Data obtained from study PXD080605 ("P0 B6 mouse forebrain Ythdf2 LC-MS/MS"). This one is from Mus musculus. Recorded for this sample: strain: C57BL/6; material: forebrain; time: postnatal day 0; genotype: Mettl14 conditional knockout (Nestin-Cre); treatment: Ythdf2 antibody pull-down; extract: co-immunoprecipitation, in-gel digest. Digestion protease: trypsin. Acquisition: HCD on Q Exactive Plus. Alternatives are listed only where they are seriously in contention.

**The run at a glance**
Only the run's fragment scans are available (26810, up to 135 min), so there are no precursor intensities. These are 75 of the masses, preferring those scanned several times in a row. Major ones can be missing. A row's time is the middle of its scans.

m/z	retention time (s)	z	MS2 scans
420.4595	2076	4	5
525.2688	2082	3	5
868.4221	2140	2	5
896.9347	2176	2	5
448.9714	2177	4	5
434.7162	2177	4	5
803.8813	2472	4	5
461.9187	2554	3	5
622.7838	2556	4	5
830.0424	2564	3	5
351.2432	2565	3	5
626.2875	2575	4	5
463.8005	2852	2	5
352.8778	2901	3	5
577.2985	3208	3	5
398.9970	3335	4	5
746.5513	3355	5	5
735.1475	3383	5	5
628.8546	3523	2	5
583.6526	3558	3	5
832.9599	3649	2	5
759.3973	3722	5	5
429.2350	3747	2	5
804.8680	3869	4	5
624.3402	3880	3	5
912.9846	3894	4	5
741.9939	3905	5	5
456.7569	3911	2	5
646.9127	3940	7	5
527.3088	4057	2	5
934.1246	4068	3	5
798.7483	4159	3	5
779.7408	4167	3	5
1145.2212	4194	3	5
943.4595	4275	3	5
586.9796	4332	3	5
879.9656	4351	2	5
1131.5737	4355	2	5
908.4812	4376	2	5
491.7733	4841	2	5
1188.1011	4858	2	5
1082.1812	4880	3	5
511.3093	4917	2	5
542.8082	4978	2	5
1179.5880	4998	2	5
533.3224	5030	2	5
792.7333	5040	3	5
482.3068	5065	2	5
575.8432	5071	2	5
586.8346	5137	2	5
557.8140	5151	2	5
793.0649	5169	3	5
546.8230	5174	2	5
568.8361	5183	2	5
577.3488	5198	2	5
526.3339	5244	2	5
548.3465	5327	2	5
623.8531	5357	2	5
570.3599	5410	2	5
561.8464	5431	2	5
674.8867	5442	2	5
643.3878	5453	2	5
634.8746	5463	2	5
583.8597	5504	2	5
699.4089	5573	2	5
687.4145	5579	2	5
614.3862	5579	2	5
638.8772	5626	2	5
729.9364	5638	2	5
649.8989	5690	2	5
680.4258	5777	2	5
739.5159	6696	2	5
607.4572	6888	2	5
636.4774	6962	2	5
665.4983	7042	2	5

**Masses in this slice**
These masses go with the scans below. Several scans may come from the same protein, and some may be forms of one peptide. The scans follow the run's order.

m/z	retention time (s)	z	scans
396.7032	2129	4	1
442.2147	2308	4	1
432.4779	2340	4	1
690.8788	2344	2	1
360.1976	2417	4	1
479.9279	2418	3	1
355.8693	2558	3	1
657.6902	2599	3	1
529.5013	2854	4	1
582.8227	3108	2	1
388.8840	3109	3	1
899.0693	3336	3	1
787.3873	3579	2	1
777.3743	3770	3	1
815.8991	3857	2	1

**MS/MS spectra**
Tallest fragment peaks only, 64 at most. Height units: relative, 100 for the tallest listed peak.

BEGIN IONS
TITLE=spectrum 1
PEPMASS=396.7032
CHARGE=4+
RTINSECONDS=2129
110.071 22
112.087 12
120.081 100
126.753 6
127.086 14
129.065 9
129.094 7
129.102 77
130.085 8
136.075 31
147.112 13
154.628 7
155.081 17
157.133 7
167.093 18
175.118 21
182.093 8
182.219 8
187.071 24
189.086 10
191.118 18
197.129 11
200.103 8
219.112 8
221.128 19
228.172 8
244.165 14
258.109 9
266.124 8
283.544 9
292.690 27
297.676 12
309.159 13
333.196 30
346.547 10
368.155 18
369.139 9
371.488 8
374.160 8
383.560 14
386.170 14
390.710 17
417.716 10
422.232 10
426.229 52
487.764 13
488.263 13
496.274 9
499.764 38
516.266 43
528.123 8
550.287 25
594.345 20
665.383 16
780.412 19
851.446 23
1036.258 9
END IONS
Candidate: QAGEVTFADAH(+57.02)RPK
Confidence: 75%
Other candidates: none
Fragment annotation: y1 = 147.112, y2 = 244.165, y4 = 594.345, y4++ = 297.676, y5 = 665.383, y5++ = 333.196, y6 = 780.412, y6++ = 390.710, y7 = 851.446, y7++ = 426.229, y8++ = 499.764, y9++ = 550.287, b2 = 200.103, b4 = 386.170, y1-H2O = 129.102, y1-NH3 = 130.085, y7-NH3++ = 417.716, b2-H2O = 182.093, b4-H2O = 368.155, b4-NH3 = 369.139, internal AG = 129.065, internal GE = 187.071, internal FA-CO = 191.118, internal FA = 219.112, internal AGE = 258.109, internal AH(+57.02) = 266.124, immonium H = 110.071, immonium R-NH3 = 112.087, immonium F = 120.081

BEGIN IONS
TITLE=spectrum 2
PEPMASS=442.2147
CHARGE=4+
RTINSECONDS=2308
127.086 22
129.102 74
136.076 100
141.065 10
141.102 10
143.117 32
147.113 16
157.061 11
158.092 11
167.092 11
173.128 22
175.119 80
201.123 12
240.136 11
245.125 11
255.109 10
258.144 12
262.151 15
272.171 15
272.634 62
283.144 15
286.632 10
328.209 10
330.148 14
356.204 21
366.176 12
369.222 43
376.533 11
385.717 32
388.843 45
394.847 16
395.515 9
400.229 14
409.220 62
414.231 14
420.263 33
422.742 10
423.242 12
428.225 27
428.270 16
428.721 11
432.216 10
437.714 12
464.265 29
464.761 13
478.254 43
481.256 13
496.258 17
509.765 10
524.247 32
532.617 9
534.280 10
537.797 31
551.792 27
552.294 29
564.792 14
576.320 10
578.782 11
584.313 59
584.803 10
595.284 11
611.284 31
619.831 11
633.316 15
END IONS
Candidate: (+57.02)-RAALDDRYHSDFSR
Confidence: 70%
Other candidates: none
Fragment annotation: y1 = 175.119, y2 = 262.151, y3 = 409.220, y4 = 524.247, y5 = 611.284, y9+++ = 394.847, b3 = 356.204, b5 = 584.313, b7++ = 428.225, y1-NH3 = 158.092, y2-NH3 = 245.125, a3 = 328.209, prec-H2O++++ = 437.714, immonium Y = 136.076

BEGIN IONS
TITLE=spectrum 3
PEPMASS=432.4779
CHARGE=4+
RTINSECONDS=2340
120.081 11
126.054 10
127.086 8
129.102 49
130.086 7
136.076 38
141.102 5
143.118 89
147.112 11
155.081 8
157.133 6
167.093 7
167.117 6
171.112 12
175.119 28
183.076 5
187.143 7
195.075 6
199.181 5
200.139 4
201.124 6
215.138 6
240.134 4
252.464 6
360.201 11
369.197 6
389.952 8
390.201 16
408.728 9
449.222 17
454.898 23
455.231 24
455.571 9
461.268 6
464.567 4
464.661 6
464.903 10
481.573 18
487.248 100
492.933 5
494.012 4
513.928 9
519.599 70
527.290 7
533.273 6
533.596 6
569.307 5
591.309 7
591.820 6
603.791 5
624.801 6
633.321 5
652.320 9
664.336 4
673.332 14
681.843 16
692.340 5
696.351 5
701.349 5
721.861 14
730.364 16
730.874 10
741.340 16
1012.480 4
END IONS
Candidate: GLPPPPRRDWGEHGR
Confidence: 99%
Other candidates: none
Fragment annotation: y1 = 175.119, y3 = 369.197, y6 = 741.340, y8 = 1012.480, y9+++ = 390.201, y10++ = 633.321, y11++ = 681.843, y11+++ = 454.898, y12++ = 730.364, y12+++ = 487.248, y13+++ = 519.599, y13++++ = 389.952, b2 = 171.112, y10-NH3++ = 624.801, y11-NH3++ = 673.332, y12-NH3++ = 721.861, a2 = 143.118, y11+++ 13C = 455.231

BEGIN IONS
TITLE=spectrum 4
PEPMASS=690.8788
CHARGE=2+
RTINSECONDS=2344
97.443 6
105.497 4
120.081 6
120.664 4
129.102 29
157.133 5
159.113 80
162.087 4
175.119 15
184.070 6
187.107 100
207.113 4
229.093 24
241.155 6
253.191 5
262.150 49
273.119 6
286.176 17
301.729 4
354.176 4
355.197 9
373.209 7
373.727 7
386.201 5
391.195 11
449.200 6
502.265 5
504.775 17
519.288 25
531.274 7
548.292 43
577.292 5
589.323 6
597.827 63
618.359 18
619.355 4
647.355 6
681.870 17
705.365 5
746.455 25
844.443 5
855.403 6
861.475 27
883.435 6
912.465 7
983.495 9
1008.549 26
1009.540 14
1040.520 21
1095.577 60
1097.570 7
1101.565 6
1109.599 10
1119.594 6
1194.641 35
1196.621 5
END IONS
Candidate: SVVSFDKVKESR
Confidence: 99%
Other candidates: none
Fragment annotation: y1 = 175.119, y2 = 262.150, y3 = 391.195, y4 = 519.288, y5 = 618.359, y6 = 746.455, y6++ = 373.727, y7 = 861.475, y8 = 1008.549, y8++ = 504.775, y9 = 1095.577, y9++ = 548.292, y10 = 1194.641, y10++ = 597.827, y11++ = 647.355, b2 = 187.107, b3 = 286.176, b4 = 373.209, b10 = 1119.594, y10-NH3++ = 589.323, b4-H2O = 355.197, b5-H2O = 502.265, b8-H2O = 844.443, a2 = 159.113, prec-H2O++ = 681.870, internal VSFD = 449.200, immonium F = 120.081

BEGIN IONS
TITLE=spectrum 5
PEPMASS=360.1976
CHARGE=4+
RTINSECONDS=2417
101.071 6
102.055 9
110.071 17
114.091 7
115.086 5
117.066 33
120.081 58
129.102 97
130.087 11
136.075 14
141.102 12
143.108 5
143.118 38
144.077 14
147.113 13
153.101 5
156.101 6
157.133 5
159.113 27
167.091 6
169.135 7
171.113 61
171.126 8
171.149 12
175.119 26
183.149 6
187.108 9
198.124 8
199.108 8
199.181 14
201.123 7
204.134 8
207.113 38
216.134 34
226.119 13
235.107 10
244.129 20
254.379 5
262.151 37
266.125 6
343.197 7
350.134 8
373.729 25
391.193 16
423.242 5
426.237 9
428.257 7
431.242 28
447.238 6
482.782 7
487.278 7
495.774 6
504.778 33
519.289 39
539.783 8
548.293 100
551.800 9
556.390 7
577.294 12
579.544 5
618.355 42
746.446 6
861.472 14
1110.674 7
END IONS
Relative to scan 4, this peptide measures about 57.02 Da heavier. Recurring here: that scan's y3, y4, y5, y6, y6++, y7, y8++ and y9++. Moved by the same mass: scan 4's b2 to 244.129, b3 to 343.197.
Candidate: (+57.02)-SVVSFDKVKESR
Confidence: 70%
Other candidates: none
Fragment annotation: y1 = 175.119, y2 = 262.151, y3 = 391.193, y4 = 519.289, y5 = 618.355, y6 = 746.446, y6++ = 373.729, y7 = 861.472, y7++ = 431.242, y8++ = 504.778, y9++ = 548.293, b2 = 244.129, b3 = 343.197, b5 = 577.294, y8-H2O++ = 495.774, y9-NH3++ = 539.783, b2-H2O = 226.119, a1 = 117.066, a2 = 216.134, internal VS-CO = 159.113, internal VS = 187.108, internal SF-CO = 207.113, internal SF = 235.107, internal SFD = 350.134, immonium E = 102.055, immonium F = 120.081

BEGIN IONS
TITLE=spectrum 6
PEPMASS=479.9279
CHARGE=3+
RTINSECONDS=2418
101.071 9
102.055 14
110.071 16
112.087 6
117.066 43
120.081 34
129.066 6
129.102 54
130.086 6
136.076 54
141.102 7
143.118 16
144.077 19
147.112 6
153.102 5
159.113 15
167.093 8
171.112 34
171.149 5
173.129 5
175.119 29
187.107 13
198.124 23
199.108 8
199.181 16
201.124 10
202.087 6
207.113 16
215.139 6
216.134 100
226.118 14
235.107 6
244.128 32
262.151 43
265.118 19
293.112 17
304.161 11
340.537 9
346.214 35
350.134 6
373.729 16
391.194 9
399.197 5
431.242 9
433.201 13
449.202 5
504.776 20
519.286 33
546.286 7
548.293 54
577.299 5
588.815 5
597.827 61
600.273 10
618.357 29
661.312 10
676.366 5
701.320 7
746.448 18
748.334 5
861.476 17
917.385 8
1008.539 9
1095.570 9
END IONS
Against scan 4, this peptide measures about 57.02 Da heavier. The peaks in common include scan 4's y6, y6++, y7, y8, y8++, y9, y9++ and y10++. Shifted by that mass: scan 4's b2 to 244.128.
Candidate: (+57.02)-SVVSFDKVKESR
Confidence: 70%
Other candidates: none
Fragment annotation: y1 = 175.119, y2 = 262.151, y3 = 391.194, y4 = 519.286, y5 = 618.357, y6 = 746.448, y6++ = 373.729, y7 = 861.476, y7++ = 431.242, y8 = 1008.539, y8++ = 504.776, y9 = 1095.570, y9++ = 548.293, y10++ = 597.827, b2 = 244.128, b5 = 577.299, b10++ = 588.815, b2-H2O = 226.118, a1 = 117.066, a2 = 216.134, internal VS-CO = 159.113, internal VS = 187.107, internal SF-CO = 207.113, internal SF = 235.107, internal SFD = 350.134, internal VSFD = 449.202, immonium E = 102.055, immonium R-NH3 = 112.087, immonium F = 120.081

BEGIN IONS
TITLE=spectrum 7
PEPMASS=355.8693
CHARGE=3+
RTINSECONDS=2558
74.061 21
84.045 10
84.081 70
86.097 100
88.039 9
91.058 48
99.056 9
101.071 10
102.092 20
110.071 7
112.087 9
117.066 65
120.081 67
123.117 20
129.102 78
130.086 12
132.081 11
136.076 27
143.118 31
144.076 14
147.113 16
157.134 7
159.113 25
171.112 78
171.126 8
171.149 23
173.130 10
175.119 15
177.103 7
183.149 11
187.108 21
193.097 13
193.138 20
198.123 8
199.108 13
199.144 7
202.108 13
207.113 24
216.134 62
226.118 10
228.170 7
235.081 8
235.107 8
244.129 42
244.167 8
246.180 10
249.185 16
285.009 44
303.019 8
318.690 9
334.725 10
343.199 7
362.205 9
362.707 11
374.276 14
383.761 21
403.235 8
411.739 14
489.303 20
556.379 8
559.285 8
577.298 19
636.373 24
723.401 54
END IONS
Candidate: (+57.02)-SVVSFDKVK
Confidence: 70%
Other candidates: none
Fragment annotation: y1 = 147.113, y1++ = 74.061, y2 = 246.180, y3 = 374.276, y4 = 489.303, y5 = 636.373, y5++ = 318.690, y6 = 723.401, y6++ = 362.205, y7++ = 411.739, b2 = 244.129, b3 = 343.199, b5 = 577.298, y1-H2O = 129.102, y1-NH3 = 130.086, y2-H2O = 228.170, b2-H2O = 226.118, b5-H2O = 559.285, a1 = 117.066, a2 = 216.134, immonium K-NH3 = 84.081, immonium D = 88.039, immonium F = 120.081

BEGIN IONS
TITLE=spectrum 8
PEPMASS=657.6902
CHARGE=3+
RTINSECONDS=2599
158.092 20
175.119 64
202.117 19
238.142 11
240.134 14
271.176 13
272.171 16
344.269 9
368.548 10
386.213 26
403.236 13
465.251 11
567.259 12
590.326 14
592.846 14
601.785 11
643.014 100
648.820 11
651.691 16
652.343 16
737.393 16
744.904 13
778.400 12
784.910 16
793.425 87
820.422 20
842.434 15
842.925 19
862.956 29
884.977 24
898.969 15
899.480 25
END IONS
Candidate: (+57.02)-TARPPLREQQFNSTIR
Confidence: 35%
Other candidates: none
Fragment annotation: y1 = 175.119, y5 = 590.326, y6 = 737.393, y12++ = 744.904, y13++ = 793.425, b3 = 386.213, b14++ = 842.434, b15++ = 898.969, y1-NH3 = 158.092, y2-NH3 = 271.176, y13-NH3++ = 784.910, y14-NH3++ = 862.956, b4-H2O = 465.251, a2 = 202.117, prec-H2O+++ = 651.691

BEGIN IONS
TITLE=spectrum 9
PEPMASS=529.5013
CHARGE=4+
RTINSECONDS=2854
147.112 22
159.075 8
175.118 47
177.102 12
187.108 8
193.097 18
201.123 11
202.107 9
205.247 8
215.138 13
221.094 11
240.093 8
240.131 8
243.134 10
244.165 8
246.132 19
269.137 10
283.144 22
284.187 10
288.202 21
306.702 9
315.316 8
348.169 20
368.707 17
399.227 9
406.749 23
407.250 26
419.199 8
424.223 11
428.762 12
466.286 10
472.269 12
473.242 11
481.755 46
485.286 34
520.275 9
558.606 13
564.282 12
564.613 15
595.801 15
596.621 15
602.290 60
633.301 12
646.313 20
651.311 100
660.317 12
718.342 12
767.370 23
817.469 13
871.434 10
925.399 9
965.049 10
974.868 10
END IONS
Candidate: YFDRVDENNPEYLRER
Confidence: 95%
Other candidates: none
Fragment annotation: y1 = 175.118, y5++ = 368.707, y7++ = 481.755, y9++ = 595.801, y10++ = 660.317, y12++ = 767.370, y14+++ = 602.290, y15+++ = 651.311, b7 = 925.399, y6-H2O++ = 424.223, y7-NH3++ = 473.242, a2 = 283.144, internal FDR = 419.199

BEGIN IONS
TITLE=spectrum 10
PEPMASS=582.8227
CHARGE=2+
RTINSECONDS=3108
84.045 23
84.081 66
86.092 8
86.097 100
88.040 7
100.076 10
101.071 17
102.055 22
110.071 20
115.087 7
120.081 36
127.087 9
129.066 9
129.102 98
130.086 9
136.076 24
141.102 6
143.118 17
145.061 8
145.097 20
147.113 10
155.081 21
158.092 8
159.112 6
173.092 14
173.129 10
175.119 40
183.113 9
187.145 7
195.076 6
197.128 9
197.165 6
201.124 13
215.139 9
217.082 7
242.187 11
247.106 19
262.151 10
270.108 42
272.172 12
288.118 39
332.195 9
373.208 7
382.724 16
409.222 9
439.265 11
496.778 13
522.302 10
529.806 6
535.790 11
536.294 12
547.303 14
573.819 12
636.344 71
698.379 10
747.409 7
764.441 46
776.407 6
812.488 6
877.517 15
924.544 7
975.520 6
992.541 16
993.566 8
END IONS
Candidate: ATDLKNLFSR
Confidence: 99%
Other candidates: none
Fragment annotation: y1 = 175.119, y2 = 262.151, y3 = 409.222, y4 = 522.302, y5 = 636.344, y6 = 764.441, y6++ = 382.724, y7 = 877.517, y7++ = 439.265, y8 = 992.541, y8++ = 496.778, y9++ = 547.303, b2 = 173.092, b3 = 288.118, y1-NH3 = 158.092, y6-NH3 = 747.409, y8-NH3 = 975.520, b2-H2O = 155.081, b3-H2O = 270.108, a2 = 145.097, prec-H2O++ = 573.819, internal TD = 217.082, internal LK = 242.187, immonium K-NH3 = 84.081, immonium L/I = 86.097, immonium D = 88.040, immonium F = 120.081

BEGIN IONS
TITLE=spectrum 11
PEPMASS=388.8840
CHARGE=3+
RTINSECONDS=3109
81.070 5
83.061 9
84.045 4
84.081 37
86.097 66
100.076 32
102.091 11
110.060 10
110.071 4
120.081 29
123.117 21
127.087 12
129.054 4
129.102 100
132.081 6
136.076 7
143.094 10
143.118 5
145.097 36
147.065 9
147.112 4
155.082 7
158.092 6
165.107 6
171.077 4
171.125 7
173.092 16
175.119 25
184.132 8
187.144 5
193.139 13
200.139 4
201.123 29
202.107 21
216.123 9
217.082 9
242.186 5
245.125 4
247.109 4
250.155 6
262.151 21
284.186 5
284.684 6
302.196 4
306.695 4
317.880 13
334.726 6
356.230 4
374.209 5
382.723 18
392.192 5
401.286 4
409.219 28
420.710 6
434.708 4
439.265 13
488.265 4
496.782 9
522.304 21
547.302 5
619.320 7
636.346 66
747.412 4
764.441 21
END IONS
Same neutral mass as scan 10, at another charge and at about the same time. Shared peaks include scan 10's y3, y4, y5, y6, y6++, y7++, y8++ and y9++.
Candidate: ATDLKNLFSR
Confidence: 99%
Other candidates: none
Fragment annotation: y1 = 175.119, y2 = 262.151, y3 = 409.219, y4 = 522.304, y5 = 636.346, y6 = 764.441, y6++ = 382.723, y7++ = 439.265, y8++ = 496.782, y9++ = 547.302, b2 = 173.092, y1-NH3 = 158.092, y2-NH3 = 245.125, y3-NH3 = 392.192, y5-NH3 = 619.320, y6-NH3 = 747.412, y6-NH3++ = 374.209, y8-NH3++ = 488.265, b2-H2O = 155.082, a2 = 145.097, internal TD = 217.082, internal LK = 242.186, internal LKN = 356.230, immonium K-NH3 = 84.081, immonium L/I = 86.097, immonium F = 120.081

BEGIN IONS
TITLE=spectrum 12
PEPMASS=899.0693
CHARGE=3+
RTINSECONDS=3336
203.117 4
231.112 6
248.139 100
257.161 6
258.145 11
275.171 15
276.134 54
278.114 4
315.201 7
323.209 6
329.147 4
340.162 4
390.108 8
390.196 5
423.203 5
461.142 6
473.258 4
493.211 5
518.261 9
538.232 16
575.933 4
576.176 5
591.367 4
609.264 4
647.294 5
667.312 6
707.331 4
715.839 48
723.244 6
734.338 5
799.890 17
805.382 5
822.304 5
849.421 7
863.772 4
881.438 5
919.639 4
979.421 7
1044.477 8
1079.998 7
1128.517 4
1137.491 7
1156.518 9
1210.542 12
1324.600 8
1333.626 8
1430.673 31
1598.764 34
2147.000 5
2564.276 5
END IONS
Candidate: (+57.02)-FAFDAC(+57.02)NDVPAPPKESSASEGADQK
Confidence: 75%
Other candidates: none
Fragment annotation: y2 = 275.171, y3 = 390.196, y5 = 518.261, y6 = 647.294, y7 = 734.338, y8 = 805.382, y10 = 979.421, y13 = 1333.626, y13++ = 667.312, y14 = 1430.673, y14++ = 715.839, y16 = 1598.764, y16++ = 799.890, y17++ = 849.421, y23++ = 1210.542, b2 = 276.134, b3 = 423.203, b4 = 538.232, b5 = 609.264, y2-H2O = 257.161, y2-NH3 = 258.145, y14-NH3++ = 707.331, a2 = 248.139, internal PPK = 323.209, internal NDV = 329.147, internal C(+57.02)ND = 390.108, internal DAC(+57.02)N = 461.142

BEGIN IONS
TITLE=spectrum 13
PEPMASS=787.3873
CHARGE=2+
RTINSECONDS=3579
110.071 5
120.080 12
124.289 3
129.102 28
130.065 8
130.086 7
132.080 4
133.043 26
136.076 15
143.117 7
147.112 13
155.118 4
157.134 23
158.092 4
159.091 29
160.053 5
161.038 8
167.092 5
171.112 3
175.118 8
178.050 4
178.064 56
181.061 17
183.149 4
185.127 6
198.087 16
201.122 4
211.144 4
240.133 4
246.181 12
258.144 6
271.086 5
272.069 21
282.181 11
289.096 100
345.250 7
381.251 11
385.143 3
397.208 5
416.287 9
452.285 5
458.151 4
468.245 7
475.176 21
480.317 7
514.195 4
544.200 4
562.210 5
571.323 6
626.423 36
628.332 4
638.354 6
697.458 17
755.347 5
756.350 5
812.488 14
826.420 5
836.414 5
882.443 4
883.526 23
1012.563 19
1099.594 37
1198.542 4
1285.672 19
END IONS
Candidate: C(+57.02)QWSEADAPLAVVK
Confidence: 99%
Other candidates: none
Fragment annotation: y1 = 147.112, y2 = 246.181, y3 = 345.250, y4 = 416.287, y6 = 626.423, y7 = 697.458, y8 = 812.488, y9 = 883.526, y10 = 1012.563, y11 = 1099.594, y12 = 1285.672, b2 = 289.096, b3 = 475.176, b4 = 562.210, y1-H2O = 129.102, y1-NH3 = 130.086, b2-H2O = 271.086, b2-NH3 = 272.069, b3-NH3 = 458.151, b4-H2O = 544.200, a1 = 133.043, internal AV-CO = 143.117, internal LA-CO = 157.134, internal AV = 171.112, internal PL-CO = 183.149, internal LA = 185.127, internal PL = 211.144, internal APL = 282.181, internal PLAV = 381.251, internal DAPL = 397.208, internal PLAVV = 480.317, immonium W = 159.091

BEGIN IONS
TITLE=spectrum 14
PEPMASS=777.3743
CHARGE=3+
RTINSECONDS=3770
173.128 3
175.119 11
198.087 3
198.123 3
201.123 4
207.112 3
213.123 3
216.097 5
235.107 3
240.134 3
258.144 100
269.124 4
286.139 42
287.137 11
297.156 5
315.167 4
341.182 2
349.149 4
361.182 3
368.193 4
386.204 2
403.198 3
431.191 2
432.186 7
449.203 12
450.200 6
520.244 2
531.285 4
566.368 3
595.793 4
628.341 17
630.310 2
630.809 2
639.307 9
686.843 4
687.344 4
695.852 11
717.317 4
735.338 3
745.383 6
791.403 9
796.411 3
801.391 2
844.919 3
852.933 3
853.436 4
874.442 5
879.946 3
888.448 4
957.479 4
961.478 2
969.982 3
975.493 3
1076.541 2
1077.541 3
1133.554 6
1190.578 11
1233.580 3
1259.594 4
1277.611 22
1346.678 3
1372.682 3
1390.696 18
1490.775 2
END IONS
Candidate: (+57.02)-DLYANTVLSGGTTMYPDIADR
Confidence: 35%
Other candidates: none
Fragment annotation: y1 = 175.119, y3 = 361.182, b2 = 286.139, b3 = 449.203, b4 = 520.244, b6 = 735.338, b3-H2O = 431.191, b6-H2O = 717.317, a2 = 258.144, internal GGT-H2O = 198.087, internal GGT = 216.097, internal ANT-H2O = 269.124, internal ANT = 287.137, internal NTV-H2O = 297.156, internal NTV = 315.167, internal YAN = 349.149, internal ANTV = 386.204, internal YANT = 450.200

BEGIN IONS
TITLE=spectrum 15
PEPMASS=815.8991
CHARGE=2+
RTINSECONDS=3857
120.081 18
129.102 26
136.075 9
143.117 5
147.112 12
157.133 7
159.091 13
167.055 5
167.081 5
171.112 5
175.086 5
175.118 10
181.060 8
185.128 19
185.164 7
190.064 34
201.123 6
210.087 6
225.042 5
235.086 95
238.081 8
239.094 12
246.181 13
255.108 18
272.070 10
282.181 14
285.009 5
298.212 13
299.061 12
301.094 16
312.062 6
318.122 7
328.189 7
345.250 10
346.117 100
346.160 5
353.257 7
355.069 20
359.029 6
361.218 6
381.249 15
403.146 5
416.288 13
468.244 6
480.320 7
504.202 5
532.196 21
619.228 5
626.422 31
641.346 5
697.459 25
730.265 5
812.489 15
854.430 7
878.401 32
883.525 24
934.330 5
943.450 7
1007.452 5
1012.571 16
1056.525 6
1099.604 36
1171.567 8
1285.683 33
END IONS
Relative to scan 13, this peptide measures about 57.02 Da heavier. The peaks in common include scan 13's y4, y6, y7, y8, y9, y10, y11 and y12. Shifted by that mass: that scan's b2 to 346.117, b3 to 532.196, b4 to 619.228.
Candidate: (+57.02)-C(+57.02)QWSEADAPLAVVK
Confidence: 75%
Other candidates: none
Fragment annotation: y1 = 147.112, y2 = 246.181, y3 = 345.250, y4 = 416.288, y6 = 626.422, y7 = 697.459, y8 = 812.489, y9 = 883.525, y10 = 1012.571, y11 = 1099.604, y12 = 1285.683, b2 = 346.117, b3 = 532.196, b4 = 619.228, b7 = 934.330, y1-H2O = 129.102, b5-H2O = 730.265, a1 = 190.064, a2 = 318.122, a3 = 504.202, internal AV-CO = 143.117, internal LA-CO = 157.133, internal AV = 171.112, internal LA = 185.128, internal APL = 282.181, internal PLAV = 381.249, internal SEAD = 403.146, internal PLAVV = 480.320, immonium W = 159.091

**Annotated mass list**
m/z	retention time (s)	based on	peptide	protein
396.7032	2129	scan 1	QAGEVTFADAH(+57.02)RPK (uncertain)	Srsf5, if the peptide is right
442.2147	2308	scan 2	(+57.02)-RAALDDRYHSDFSR (uncertain)	Safb, if the peptide is right
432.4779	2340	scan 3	GLPPPPRRDWGEHGR	Safb
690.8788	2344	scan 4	SVVSFDKVKESR	Safb
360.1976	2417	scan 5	(+57.02)-SVVSFDKVKESR (uncertain)	Safb, if the peptide is right
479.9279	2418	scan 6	(+57.02)-SVVSFDKVKESR (uncertain)	Safb, if the peptide is right
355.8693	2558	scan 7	(+57.02)-SVVSFDKVK (uncertain)	Safb, if the peptide is right
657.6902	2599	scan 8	(+57.02)-TARPPLREQQFNSTIR (only a guess)	-
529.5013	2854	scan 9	YFDRVDENNPEYLRER	Add1
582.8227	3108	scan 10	ATDLKNLFSR	Safb
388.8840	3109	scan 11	ATDLKNLFSR	Safb
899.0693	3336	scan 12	(+57.02)-FAFDAC(+57.02)NDVPAPPKESSASEGADQK (uncertain)	Safb (or a close relative), if the peptide is right
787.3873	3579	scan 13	C(+57.02)QWSEADAPLAVVK	Safb (or a close relative)
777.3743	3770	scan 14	(+57.02)-DLYANTVLSGGTTMYPDIADR (only a guess)	a variant or close relative of Actg1, if the peptide is right
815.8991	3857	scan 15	(+57.02)-C(+57.02)QWSEADAPLAVVK (uncertain)	Safb (or a close relative), if the peptide is right

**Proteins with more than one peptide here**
- Scans 3, 4, 10, 11 and 13: 4 peptides of Scaffold attachment factor B1 (Safb, D3YXK2). These scans cover residues 303-316, 441-450, 623-634 and 833-847 of its 937 residues. 1 of the peptides could also come from a close relative. Scans 2, 5, 6, 7, 12 and 15 may belong here too.